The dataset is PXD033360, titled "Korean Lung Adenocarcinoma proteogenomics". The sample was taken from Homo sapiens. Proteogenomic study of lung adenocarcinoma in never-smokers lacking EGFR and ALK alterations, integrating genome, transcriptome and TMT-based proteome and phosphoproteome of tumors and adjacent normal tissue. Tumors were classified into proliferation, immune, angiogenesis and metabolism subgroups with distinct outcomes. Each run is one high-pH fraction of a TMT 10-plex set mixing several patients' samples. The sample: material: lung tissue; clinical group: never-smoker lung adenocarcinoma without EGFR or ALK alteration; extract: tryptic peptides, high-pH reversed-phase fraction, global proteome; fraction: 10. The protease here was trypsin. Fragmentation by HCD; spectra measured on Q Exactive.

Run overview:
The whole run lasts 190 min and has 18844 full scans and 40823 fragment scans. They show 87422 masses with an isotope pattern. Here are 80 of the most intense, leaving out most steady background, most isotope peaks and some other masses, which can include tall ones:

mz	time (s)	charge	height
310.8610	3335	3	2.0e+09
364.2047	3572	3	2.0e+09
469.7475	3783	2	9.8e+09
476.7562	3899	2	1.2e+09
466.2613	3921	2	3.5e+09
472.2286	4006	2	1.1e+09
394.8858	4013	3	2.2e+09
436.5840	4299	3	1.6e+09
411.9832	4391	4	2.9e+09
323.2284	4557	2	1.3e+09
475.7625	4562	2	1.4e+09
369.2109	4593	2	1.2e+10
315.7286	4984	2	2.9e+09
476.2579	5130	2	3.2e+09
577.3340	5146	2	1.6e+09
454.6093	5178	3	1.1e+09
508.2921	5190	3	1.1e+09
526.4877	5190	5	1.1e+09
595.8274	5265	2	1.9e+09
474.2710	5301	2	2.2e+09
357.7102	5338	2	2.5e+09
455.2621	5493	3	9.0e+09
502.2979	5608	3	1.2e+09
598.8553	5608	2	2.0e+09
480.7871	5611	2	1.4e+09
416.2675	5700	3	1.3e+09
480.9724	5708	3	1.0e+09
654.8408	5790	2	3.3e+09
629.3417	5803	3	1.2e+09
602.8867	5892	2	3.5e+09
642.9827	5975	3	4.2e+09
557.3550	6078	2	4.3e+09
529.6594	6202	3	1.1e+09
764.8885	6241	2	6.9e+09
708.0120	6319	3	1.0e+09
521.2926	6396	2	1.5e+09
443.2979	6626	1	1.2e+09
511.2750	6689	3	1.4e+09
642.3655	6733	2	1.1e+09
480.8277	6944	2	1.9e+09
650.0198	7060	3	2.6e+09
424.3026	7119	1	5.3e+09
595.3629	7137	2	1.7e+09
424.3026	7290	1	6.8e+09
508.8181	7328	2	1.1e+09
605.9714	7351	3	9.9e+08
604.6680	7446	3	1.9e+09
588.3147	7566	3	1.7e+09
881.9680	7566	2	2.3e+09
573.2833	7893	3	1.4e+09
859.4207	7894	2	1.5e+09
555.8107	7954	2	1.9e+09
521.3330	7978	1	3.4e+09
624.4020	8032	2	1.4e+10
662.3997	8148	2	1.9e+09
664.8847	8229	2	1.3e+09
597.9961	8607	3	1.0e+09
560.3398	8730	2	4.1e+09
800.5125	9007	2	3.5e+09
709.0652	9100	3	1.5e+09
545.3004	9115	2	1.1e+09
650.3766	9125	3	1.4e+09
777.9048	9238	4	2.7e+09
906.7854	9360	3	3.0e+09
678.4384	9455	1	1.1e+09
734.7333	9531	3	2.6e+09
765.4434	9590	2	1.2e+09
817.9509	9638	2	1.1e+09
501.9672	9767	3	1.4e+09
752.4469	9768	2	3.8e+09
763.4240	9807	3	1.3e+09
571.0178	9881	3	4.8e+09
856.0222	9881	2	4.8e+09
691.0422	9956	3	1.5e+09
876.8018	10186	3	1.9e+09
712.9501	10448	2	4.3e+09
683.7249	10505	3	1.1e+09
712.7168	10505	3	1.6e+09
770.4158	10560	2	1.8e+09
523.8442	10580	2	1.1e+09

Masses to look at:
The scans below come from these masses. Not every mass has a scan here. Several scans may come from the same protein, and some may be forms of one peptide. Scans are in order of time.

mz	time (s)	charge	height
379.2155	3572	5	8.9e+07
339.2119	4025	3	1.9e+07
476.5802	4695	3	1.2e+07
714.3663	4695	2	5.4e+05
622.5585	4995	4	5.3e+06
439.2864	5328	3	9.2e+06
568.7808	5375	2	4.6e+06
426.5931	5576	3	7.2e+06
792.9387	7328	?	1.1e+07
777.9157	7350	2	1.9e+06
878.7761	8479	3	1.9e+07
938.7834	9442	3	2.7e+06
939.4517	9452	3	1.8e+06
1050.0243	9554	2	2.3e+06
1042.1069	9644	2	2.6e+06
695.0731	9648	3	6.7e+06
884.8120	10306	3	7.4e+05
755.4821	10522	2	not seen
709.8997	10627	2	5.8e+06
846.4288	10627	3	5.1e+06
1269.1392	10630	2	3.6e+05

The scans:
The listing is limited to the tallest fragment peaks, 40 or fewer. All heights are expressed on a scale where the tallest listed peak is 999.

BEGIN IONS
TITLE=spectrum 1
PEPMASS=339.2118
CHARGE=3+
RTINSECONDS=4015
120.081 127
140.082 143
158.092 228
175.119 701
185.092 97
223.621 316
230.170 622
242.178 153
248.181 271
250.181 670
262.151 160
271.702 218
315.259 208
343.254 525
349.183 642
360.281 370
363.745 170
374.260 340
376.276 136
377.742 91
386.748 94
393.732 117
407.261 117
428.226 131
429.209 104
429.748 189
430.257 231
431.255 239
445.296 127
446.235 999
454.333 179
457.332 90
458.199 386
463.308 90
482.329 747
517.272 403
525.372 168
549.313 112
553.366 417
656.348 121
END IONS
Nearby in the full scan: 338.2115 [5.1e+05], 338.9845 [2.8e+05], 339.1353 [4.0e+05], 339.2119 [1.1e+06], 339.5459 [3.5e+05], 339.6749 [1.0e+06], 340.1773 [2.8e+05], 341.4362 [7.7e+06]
Ion assignments: 175.119 (y1 +R) | 262.151 (y2 +S) | 349.183 (y3 +S) | 446.235 (y4 +P) | 223.621 (y4 2+) | 517.272 (y5 +A) | 343.254 (b1 +[+229.1629]-L) | 250.181 (b2 2+ +R) | 377.742 (b5 2+ +APS) | 158.092 (y1-NH3) | 428.226 (y4-H2O) | 429.209 (y4-NH3) | 656.348 (y6-NH3) | 482.329 (b2-NH3) | 553.366 (b3-NH3) | 315.259 (a1) | 185.092 (internal PS) | 230.170 (whole tag)
Matches:
1) [+229.1629]-LRAPSSR (very strong)
From: DNA-directed RNA polymerase II subunit GRINL1A, isoforms 4/5 (POLR2M, Q6EEV4)

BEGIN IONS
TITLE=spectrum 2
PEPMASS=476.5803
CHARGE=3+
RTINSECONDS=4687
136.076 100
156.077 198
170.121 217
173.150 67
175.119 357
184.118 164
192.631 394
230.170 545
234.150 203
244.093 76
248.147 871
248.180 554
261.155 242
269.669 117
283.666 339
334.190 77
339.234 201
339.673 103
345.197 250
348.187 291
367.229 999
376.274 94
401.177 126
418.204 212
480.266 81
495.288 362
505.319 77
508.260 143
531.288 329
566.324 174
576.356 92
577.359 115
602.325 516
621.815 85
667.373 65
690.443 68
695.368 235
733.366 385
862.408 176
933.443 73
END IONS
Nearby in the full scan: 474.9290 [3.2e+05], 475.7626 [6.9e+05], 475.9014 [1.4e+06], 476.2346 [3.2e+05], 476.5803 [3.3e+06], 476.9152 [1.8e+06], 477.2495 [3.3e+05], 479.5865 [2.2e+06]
Ion assignments: 175.119 (y1 +R) | 418.204 (y3 +NE) | 531.288 (y4 +L) | 602.325 (y5 +A) | 733.366 (y6 +M) | 862.408 (y7 +E) | 933.443 (y8 +A) | 367.229 (b1 +[+229.1629]-H) | 184.118 (b1 2+) | 495.288 (b2 +Q) | 248.147 (b2 2+) | 566.324 (b3 +A) | 283.666 (b3 2+) | 695.368 (b4 +E) | 348.187 (b4 2+) | 401.177 (y3-NH3) | 339.673 (b4-NH3 2+) | 339.234 (a1) | 667.373 (a4) | 244.093 (internal NE) | 230.170 (whole tag)
Matches:
1) [+229.1629]-HQAEMALNER (very strong)
From: SH2/SH3 adapter protein NCK1 (NCK1, P16333)

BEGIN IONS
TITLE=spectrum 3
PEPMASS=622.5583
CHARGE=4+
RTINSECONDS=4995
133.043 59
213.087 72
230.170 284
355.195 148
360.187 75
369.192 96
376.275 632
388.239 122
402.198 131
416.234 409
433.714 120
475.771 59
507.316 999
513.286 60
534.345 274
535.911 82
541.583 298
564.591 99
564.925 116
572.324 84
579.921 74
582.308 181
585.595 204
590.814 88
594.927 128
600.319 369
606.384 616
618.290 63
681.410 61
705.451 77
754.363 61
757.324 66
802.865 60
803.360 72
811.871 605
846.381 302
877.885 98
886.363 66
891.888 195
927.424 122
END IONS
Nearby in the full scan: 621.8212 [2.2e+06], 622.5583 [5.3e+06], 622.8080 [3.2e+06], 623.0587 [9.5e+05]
Ion assignments: 376.275 (y1 +K[+229.1629]) | 507.316 (y2 +M) | 606.384 (y3 +V) | 705.451 (y4 +V) | 416.234 (b2 +[+229.1629]-GE) | 513.286 (b3 +P) | 600.319 (b4 +S) | 369.192 (b5 2+ +H) | 433.714 (b6 2+ +E) | 754.363 (b11 2+) | 811.871 (b12 2+ +D) | 541.583 (b12 3+) | 891.888 (b13 2+ +C[+57.0215]) | 594.927 (b13 3+) | 582.308 (b4-H2O) | 360.187 (b5-H2O 2+) | 802.865 (b12-H2O 2+) | 803.360 (b12-NH3 2+) | 388.239 (a2) | 572.324 (a4) | 133.043 (immonium C(cam)) | 230.170 (whole tag)
Matches:
1) [+229.1629]-GEPSHENNRQEDC[+57.0215]VVMK[+229.1629] (very strong)
From: Macrophage mannose receptor 1 (MRC1, P22897)

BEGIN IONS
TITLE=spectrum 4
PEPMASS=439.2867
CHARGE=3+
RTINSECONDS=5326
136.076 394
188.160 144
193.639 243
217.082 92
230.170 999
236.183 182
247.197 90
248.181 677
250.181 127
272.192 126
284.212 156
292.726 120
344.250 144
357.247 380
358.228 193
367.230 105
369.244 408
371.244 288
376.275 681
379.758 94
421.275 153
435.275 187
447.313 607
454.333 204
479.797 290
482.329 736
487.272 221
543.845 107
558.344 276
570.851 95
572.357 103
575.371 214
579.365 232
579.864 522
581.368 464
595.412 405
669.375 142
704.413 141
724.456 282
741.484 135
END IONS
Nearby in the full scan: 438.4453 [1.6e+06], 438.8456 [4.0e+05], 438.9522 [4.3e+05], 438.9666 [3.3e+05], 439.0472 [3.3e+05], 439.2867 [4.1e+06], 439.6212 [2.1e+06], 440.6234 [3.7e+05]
Ion assignments: 376.275 (y1 +K[+229.1629]) | 447.313 (y2 +A) | 575.371 (y3 +Q) | 704.413 (y4 +E) | 193.639 (b1 2+ +[+229.1629]-R) | 250.181 (b2 2+ +L) | 741.484 (b4 +IE) | 371.244 (b4 2+) | 435.275 (b5 2+ +Q) | 558.344 (y3-NH3) | 482.329 (b2-NH3) | 595.412 (b3-NH3) | 724.456 (b4-NH3) | 230.170 (whole tag)
Matches:
1) [+229.1629]-RLIEQAK[+229.1629] (moderate)
2) [+229.1629]-RLLEQAK[+229.1629] (very weak)
I/L variants: identical fragment masses.
From: Copper homeostasis protein cutC homolog (CUTC, Q9NTM9) (or a close relative)

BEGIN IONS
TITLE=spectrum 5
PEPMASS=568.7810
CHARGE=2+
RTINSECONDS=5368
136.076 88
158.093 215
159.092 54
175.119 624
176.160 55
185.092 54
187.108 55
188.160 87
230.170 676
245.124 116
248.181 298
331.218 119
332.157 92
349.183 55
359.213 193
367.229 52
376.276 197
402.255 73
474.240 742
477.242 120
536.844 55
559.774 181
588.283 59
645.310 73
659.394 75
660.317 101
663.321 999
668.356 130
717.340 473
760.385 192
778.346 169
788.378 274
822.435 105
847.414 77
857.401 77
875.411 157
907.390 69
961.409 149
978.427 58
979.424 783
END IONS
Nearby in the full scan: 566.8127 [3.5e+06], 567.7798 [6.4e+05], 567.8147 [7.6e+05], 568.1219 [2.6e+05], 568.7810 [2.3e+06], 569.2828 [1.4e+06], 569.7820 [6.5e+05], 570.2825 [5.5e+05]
Ion assignments: 175.119 (y1 +R) | 349.183 (y3 +SS) | 477.242 (y5 +GA) | 663.321 (y6 +W) | 778.346 (y7 +D) | 359.213 (b1 +[+229.1629]-E) | 474.240 (b2 +D) | 660.317 (b3 +W) | 717.340 (b4 +G) | 788.378 (b5 +A) | 875.411 (b6 +S) | 158.093 (y1-NH3) | 245.124 (y2-NH3) | 332.157 (y3-NH3) | 645.310 (y6-H2O) | 857.401 (b6-H2O) | 331.218 (a1) | 760.385 (a5) | 847.414 (a6) | 559.774 (prec-H2O 2+) | 159.092 (immonium W) | 230.170 (whole tag)
Matches:
1) [+229.1629]-EDWGASSR (very strong)
From: Macrophage mannose receptor 1 (MRC1, P22897)

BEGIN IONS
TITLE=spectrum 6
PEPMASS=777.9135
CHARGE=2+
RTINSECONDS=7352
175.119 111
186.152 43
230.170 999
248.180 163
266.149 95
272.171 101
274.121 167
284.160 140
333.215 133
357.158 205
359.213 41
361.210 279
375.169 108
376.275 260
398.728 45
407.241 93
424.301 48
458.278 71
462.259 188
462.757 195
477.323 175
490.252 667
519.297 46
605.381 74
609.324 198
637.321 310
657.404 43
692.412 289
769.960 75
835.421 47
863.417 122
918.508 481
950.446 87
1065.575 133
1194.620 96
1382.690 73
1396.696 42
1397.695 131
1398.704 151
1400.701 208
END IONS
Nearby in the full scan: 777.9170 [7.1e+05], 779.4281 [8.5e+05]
Ion assignments: 376.275 (y1 +K[+229.1629]) | 477.323 (y2 +T) | 605.381 (y3 +Q) | 692.412 (y4 +S) | 918.508 (y6 +PE) | 1065.575 (y7 +F) | 1194.620 (y8 +E) | 361.210 (b1 +[+229.1629]-M) | 490.252 (b2 +E) | 637.321 (b3 +F) | 863.417 (b5 +PE) | 950.446 (b6 +S) | 333.215 (a1) | 462.259 (a2) | 609.324 (a3) | 835.421 (a5) | 230.170 (whole tag)
Matches:
1) [+229.1629]-MEFPESQTK[+229.1629] (very strong)
From: Pre-mRNA-splicing factor CWC22 homolog (CWC22, Q9HCG8)

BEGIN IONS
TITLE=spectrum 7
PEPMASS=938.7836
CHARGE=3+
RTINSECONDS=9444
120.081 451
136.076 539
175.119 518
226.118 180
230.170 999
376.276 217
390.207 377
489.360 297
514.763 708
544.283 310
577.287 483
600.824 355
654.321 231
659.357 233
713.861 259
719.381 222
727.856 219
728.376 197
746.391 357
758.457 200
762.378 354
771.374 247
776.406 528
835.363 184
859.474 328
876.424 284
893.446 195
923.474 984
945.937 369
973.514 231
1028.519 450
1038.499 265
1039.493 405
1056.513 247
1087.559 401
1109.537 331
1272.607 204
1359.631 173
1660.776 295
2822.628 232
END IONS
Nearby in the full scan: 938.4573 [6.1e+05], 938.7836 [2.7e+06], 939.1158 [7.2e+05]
Ion assignments: 175.119 (y1 +R) | 719.381 (y6) | 776.406 (y7 +G) | 923.474 (y8 +F) | 1038.499 (y9 +D) | 1109.537 (y10 +A) | 1272.607 (y11 +Y) | 1359.631 (y12 +S) | 1660.776 (y15 +PGF) | 390.207 (b4 2+) | 893.446 (b5 +N) | 1056.513 (b6 +Y) | 577.287 (b7 2+ +P) | 654.321 (b9 2+ +PG) | 727.856 (b10 2+ +F) | 771.374 (b11 2+ +S) | 945.937 (b14 2+ +YAD) | 762.378 (b4-NH3) | 876.424 (b5-NH3) | 1039.493 (b6-NH3) | 1028.519 (a6) | 226.118 (internal PQ) | 120.081 (immonium F) | 136.076 (immonium Y) | 230.170 (whole tag)
Matches:
1) [+229.1629]-FMRDNYPPGFSYADFGPQFTAR isolated at M+1 (very strong)
From: Tissue alpha-L-fucosidase (FUCA1, P04066)

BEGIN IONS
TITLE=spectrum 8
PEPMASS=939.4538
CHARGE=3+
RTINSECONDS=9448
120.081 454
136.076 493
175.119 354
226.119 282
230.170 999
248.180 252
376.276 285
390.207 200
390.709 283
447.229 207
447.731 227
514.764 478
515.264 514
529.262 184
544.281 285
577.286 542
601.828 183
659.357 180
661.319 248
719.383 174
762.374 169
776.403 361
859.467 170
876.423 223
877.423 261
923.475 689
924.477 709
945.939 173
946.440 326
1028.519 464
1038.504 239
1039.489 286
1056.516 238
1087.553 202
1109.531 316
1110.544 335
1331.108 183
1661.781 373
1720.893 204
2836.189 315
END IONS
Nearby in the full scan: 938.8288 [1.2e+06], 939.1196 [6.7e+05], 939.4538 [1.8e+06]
Ion assignments: 175.119 (y1 +R) | 719.383 (y6) | 776.403 (y7 +G) | 923.475 (y8 +F) | 1038.504 (y9 +D) | 1109.531 (y10 +A) | 390.207 (b4 2+) | 447.229 (b5 2+ +N) | 1056.516 (b6 +Y) | 577.286 (b7 2+ +P) | 945.939 (b14 2+) | 762.374 (b4-NH3) | 876.423 (b5-NH3) | 1039.489 (b6-NH3) | 1028.519 (a6) | 120.081 (immonium F) | 136.076 (immonium Y) | 230.170 (whole tag) | 390.709 (b4 2+ 13C) | 447.731 (b5 2+ 13C) | 877.423 (b5-NH3 13C) | 924.477 (y8 13C) | 946.440 (b14 2+ 13C) | 1110.544 (y10 13C)
Matches:
1) [+229.1629]-FMRDNYPPGFSYADFGPQFTAR isolated at M+3 (strong)
From: Tissue alpha-L-fucosidase (FUCA1, P04066)

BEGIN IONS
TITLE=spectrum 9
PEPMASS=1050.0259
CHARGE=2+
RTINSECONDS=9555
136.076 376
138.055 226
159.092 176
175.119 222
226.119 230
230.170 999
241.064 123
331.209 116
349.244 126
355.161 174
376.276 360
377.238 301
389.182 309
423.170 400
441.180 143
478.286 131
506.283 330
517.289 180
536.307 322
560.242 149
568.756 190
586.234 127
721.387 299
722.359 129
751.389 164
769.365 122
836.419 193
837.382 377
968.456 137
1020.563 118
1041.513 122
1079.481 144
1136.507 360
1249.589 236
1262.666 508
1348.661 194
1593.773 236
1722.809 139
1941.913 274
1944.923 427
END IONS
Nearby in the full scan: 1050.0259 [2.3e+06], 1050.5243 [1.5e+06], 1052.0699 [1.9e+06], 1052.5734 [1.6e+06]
Ion assignments: 175.119 (y1 +R) | 331.209 (y3 +VG) | 517.289 (y4 +W) | 751.389 (y6 +YA) | 1020.563 (y9 +GIV) | 1262.666 (y11 +NQ) | 1593.773 (y14 +SED) | 1722.809 (y15 +E) | 377.238 (b1 +[+229.1629]-F) | 506.283 (b2 +E) | 722.359 (b4 +SE) | 837.382 (b5 +D) | 1079.481 (b7 +NQ) | 1136.507 (b8 +G) | 1249.589 (b9 +I) | 1348.661 (b10 +V) | 349.244 (a1) | 478.286 (a2) | 1041.513 (prec-NH3 2+) | 136.076 (immonium Y) | 159.092 (immonium W) | 230.170 (whole tag)
Matches:
1) [+229.1629]-FESEDNQGIVYAWVGR (very strong)
From: Protein flightless-1 homolog (FLII, Q13045)

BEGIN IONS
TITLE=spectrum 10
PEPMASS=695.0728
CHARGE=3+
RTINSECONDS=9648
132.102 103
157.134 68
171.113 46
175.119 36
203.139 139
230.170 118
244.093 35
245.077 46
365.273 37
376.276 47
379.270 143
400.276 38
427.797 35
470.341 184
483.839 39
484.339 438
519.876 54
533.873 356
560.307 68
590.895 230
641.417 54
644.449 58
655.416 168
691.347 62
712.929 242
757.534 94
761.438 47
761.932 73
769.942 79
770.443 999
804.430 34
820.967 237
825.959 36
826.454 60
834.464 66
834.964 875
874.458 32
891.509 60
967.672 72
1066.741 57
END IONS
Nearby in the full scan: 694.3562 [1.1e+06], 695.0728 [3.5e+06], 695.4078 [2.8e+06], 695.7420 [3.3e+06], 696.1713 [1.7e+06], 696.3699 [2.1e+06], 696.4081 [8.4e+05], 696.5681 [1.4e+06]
Ion assignments: 132.102 (y1 +I) | 203.139 (y2 +A) | 644.449 (b2 +[+229.1629]-GK[+229.1629]) | 757.534 (b3 +L) | 379.270 (b3 2+) | 427.797 (b4 2+ +P) | 967.672 (b5 +I) | 484.339 (b5 2+) | 1066.741 (b6 +V) | 533.873 (b6 2+) | 590.895 (b7 2+ +N) | 655.416 (b8 2+ +E) | 712.929 (b9 2+ +D) | 770.443 (b10 2+ +D) | 834.964 (b11 2+ +E) | 891.509 (b12 2+ +L) | 761.438 (b10-H2O 2+) | 761.932 (b10-NH3 2+) | 825.959 (b11-H2O 2+) | 826.454 (b11-NH3 2+) | 171.113 (internal VA) | 244.093 (internal NE) | 245.077 (internal ED) | 230.170 (whole tag)
Matches:
1) [+229.1629]-GK[+229.1629]LPIVNEDDELVAI (very strong)
From: Inosine-5'-monophosphate dehydrogenase 2 (IMPDH2, P12268)

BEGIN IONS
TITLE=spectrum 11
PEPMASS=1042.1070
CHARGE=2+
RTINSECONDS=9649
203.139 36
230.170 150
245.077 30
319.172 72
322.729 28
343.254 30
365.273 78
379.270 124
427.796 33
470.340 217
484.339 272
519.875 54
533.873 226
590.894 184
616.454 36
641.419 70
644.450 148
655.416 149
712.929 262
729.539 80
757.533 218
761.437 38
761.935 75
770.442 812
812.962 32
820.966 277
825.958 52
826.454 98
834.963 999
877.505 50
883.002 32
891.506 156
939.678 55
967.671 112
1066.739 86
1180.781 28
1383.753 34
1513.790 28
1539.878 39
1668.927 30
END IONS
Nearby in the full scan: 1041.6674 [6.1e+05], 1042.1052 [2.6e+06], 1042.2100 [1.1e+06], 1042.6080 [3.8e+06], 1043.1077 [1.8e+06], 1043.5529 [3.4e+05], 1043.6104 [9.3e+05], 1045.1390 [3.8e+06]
The same neutral mass as scan 10, at another charge and at about the same time. Shared peaks include scan 10's b6, b7 2+, b8 2+, b9 2+, b10 2+, b11 2+, b12 2+ and y2.
Ion assignments: 203.139 (y2 +AI) | 644.450 (b2 +[+229.1629]-GK[+229.1629]) | 757.533 (b3 +L) | 967.671 (b5 +PI) | 1066.739 (b6 +V) | 1180.781 (b7 +N) | 590.894 (b7 2+) | 655.416 (b8 2+ +E) | 712.929 (b9 2+ +D) | 1539.878 (b10 +D) | 770.442 (b10 2+) | 1668.927 (b11 +E) | 834.963 (b11 2+) | 891.506 (b12 2+ +L) | 761.437 (b10-H2O 2+) | 761.935 (b10-NH3 2+) | 825.958 (b11-H2O 2+) | 826.454 (b11-NH3 2+) | 616.454 (a2) | 729.539 (a3) | 939.678 (a5) | 245.077 (internal ED) | 230.170 (whole tag)
Matches:
1) [+229.1629]-GK[+229.1629]LPIVNEDDELVAI (very strong)
From: Inosine-5'-monophosphate dehydrogenase 2 (IMPDH2, P12268)

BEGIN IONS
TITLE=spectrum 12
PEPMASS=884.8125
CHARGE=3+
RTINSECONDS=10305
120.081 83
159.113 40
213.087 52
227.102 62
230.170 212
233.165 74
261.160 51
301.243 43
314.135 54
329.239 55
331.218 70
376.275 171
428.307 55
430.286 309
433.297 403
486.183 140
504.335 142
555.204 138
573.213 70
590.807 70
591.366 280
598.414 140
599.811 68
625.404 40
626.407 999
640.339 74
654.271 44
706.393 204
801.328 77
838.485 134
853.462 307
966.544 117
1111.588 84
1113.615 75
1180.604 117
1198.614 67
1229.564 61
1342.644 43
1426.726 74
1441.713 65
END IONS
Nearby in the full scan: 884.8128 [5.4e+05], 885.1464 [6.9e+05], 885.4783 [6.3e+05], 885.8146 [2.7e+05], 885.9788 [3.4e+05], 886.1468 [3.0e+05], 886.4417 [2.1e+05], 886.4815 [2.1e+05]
Ion assignments: 376.275 (y1 +K[+229.1629]) | 433.297 (y2 +G) | 504.335 (y3 +A) | 591.366 (y4 +S) | 706.393 (y5 +D) | 853.462 (y6 +F) | 966.544 (y7 +I) | 1113.615 (y8 +F) | 331.218 (b1 +[+229.1629]-T) | 430.286 (b2 +V) | 626.407 (b4 +PV) | 838.485 (b6 +PD) | 1111.588 (b9 +TGD) | 1198.614 (b10 +S) | 1426.726 (b12 +VE) | 1180.604 (b10-H2O) | 598.414 (a4) | 213.087 (internal PD) | 233.165 (internal LF-CO) | 261.160 (internal LF) | 314.135 (internal PDT) | 486.183 (internal PDTGD) | 573.213 (internal PDTGDS) | 120.081 (immonium F) | 230.170 (whole tag)
Matches:
1) [+229.1629]-TVPVPDTGDSVELFIFDSAGK[+229.1629] (very strong)
From: Intraflagellar transport protein 27 homolog (IFT27, Q9BW83)

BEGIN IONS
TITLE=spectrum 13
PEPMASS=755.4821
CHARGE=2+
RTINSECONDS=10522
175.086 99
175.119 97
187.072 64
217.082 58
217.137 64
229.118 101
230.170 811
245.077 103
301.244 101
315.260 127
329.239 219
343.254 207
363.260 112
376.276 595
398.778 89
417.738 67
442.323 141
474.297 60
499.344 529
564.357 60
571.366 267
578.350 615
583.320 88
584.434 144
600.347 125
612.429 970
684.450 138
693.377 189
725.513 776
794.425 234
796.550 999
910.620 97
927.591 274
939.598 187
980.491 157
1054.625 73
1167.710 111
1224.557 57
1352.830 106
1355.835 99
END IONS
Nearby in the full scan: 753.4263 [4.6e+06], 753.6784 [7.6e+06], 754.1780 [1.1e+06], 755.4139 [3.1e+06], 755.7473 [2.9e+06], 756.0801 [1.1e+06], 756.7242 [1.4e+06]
Ion assignments: 175.119 (y1 +R) | 600.347 (y5) | 939.598 (y8 +LLI) | 1054.625 (y9 +D) | 1167.710 (y10 +L) | 343.254 (b1 +[+229.1629]-I) | 571.366 (b3 +LD) | 684.450 (b4 +L) | 910.620 (b6 +LI) | 583.320 (y5-NH3) | 315.260 (a1) | 230.170 (whole tag)
Matches:
1) [+229.1629]-ILDLLIPLTNR (very strong)
From: Ankyrin repeat and SOCS box protein 3 (ASB3, Q9Y575)

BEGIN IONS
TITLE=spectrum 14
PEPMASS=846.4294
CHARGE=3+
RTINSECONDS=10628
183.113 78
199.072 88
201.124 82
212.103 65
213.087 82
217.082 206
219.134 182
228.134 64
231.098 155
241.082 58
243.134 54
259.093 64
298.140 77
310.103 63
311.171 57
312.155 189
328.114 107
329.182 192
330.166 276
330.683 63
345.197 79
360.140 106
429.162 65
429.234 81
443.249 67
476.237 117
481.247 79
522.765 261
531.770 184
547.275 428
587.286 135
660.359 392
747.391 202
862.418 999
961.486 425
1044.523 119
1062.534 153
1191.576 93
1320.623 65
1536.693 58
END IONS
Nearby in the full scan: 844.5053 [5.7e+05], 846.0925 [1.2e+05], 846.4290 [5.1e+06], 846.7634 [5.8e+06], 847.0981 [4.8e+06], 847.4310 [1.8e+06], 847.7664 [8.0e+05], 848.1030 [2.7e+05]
Ion assignments: 219.134 (y2 +TV) | 345.197 (b1 +[+229.1629]-D) | 476.237 (b2 +M) | 547.275 (b3 +A) | 660.359 (b4 +L) | 747.391 (b5 +S) | 862.418 (b6 +D) | 961.486 (b7 +V) | 1062.534 (b8 +T) | 1191.576 (b9 +E) | 1320.623 (b10 +E) | 1536.693 (b12 +SE) | 201.124 (y2-H2O) | 329.182 (y3-H2O) | 330.166 (y3-NH3) | 429.234 (y4-NH3) | 1044.523 (b8-H2O) | 199.072 (internal ES-H2O) | 213.087 (internal TE-H2O) | 217.082 (internal ES) | 228.134 (internal VQ) | 231.098 (internal TE) | 241.082 (internal EE-H2O) | 243.134 (internal EI) | 259.093 (internal EE) | 360.140 (internal TEE) | 443.249 (internal SEII)
Matches:
1) [+229.1629]-DMALSDVTEESEIISELVQTV (very strong)
From: Tissue alpha-L-fucosidase (FUCA1, P04066)

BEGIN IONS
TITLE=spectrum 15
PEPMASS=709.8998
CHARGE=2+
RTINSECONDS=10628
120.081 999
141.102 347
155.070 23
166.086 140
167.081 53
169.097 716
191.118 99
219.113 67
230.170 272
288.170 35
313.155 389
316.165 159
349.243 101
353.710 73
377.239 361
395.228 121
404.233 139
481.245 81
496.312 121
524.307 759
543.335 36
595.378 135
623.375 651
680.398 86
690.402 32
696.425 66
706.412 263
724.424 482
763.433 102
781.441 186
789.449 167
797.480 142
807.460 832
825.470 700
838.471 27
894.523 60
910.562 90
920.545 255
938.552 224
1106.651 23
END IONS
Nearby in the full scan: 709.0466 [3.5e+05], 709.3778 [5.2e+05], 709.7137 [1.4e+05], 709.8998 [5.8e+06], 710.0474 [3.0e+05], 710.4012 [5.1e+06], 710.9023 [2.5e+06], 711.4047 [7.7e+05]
Ion assignments: 166.086 (y1 +F) | 313.155 (y2 +F) | 481.245 (y4 +PA) | 377.239 (b1 +[+229.1629]-F) | 524.307 (b2 +F) | 623.375 (b3 +V) | 724.424 (b4 +T) | 825.470 (b5 +T) | 938.552 (b6 +L) | 1106.651 (b8 +PA) | 706.412 (b4-H2O) | 807.460 (b5-H2O) | 920.545 (b6-H2O) | 349.243 (a1) | 496.312 (a2) | 595.378 (a3) | 696.425 (a4) | 797.480 (a5) | 910.562 (a6) | 141.102 (internal PA-CO) | 169.097 (internal PA) | 191.118 (internal AF-CO) | 219.113 (internal AF) | 316.165 (internal PAF) | 120.081 (immonium F) | 230.170 (whole tag)
Matches:
1) [+229.1629]-FFVTTLPAFF (very strong)
From: Thioredoxin-related transmembrane protein 4 (TMX4, Q9H1E5)

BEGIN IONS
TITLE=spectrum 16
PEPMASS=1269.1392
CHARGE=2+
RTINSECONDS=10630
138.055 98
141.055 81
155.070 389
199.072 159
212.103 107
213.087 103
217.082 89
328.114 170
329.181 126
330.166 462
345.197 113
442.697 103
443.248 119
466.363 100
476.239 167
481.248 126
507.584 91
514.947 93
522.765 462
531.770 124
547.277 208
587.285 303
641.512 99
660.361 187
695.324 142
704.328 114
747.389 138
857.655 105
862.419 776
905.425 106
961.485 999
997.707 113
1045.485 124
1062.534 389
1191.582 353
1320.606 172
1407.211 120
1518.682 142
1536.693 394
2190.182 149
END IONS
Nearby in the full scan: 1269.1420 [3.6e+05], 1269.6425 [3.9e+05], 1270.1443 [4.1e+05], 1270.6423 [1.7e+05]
Same neutral mass as scan 14, at another charge and at about the same time. The peaks in common include scan 14's b4, b5, b6, b7, b8, b9, b10 and b12.
Ion assignments: 345.197 (b1 +[+229.1629]-D) | 476.239 (b2 +M) | 547.277 (b3 +A) | 660.361 (b4 +L) | 747.389 (b5 +S) | 862.419 (b6 +D) | 961.485 (b7 +V) | 1062.534 (b8 +T) | 1191.582 (b9 +E) | 1320.606 (b10 +E) | 1536.693 (b12 +SE) | 329.181 (y3-H2O) | 330.166 (y3-NH3) | 1518.682 (b12-H2O) | 199.072 (internal ES-H2O) | 217.082 (internal ES) | 443.248 (internal SEII)
Matches:
1) [+229.1629]-DMALSDVTEESEIISELVQTV (very strong)
From: Tissue alpha-L-fucosidase (FUCA1, P04066)

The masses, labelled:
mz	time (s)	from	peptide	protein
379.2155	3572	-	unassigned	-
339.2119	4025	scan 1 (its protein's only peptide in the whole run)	[+229.1629]-LRAPSSR	POLR2M (rests on one peptide)
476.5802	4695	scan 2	[+229.1629]-HQAEMALNER	NCK1
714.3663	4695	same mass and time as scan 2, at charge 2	[+229.1629]-HQAEMALNER	NCK1
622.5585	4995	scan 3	[+229.1629]-GEPSHENNRQEDC[+57.0215]VVMK[+229.1629]	MRC1
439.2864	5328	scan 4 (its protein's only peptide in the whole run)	[+229.1629]-RLIEQAK[+229.1629] (I or L uncertain)	CUTC (or a close relative) (rests on one peptide)
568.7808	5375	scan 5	[+229.1629]-EDWGASSR	MRC1
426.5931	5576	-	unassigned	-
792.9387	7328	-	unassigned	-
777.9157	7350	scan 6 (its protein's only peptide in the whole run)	[+229.1629]-MEFPESQTK[+229.1629]	CWC22 (rests on one peptide)
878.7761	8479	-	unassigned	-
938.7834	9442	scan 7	[+229.1629]-FMRDNYPPGFSYADFGPQFTAR isolated at M+1	FUCA1
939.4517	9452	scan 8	[+229.1629]-FMRDNYPPGFSYADFGPQFTAR isolated at M+3	FUCA1
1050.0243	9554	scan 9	[+229.1629]-FESEDNQGIVYAWVGR	FLII
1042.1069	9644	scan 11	[+229.1629]-GK[+229.1629]LPIVNEDDELVAI	IMPDH2
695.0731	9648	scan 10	[+229.1629]-GK[+229.1629]LPIVNEDDELVAI	IMPDH2
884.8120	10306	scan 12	[+229.1629]-TVPVPDTGDSVELFIFDSAGK[+229.1629]	IFT27
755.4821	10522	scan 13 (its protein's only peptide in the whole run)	[+229.1629]-ILDLLIPLTNR	ASB3 (rests on one peptide)
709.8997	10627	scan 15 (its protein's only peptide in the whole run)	[+229.1629]-FFVTTLPAFF	TMX4 (rests on one peptide)
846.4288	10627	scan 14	[+229.1629]-DMALSDVTEESEIISELVQTV	FUCA1
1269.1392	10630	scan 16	[+229.1629]-DMALSDVTEESEIISELVQTV	FUCA1

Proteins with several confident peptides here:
- Scans 3 and 5: 2 peptides of Macrophage mannose receptor 1 (MRC1, P22897). These scans cover residues 451-467 and 648-655 of its 1456 residues.
- Scans 7, 8, 14 and 16: 2 peptides of Tissue alpha-L-fucosidase (FUCA1, P04066). These scans cover residues 92-113 and 309-329 of its 466 residues.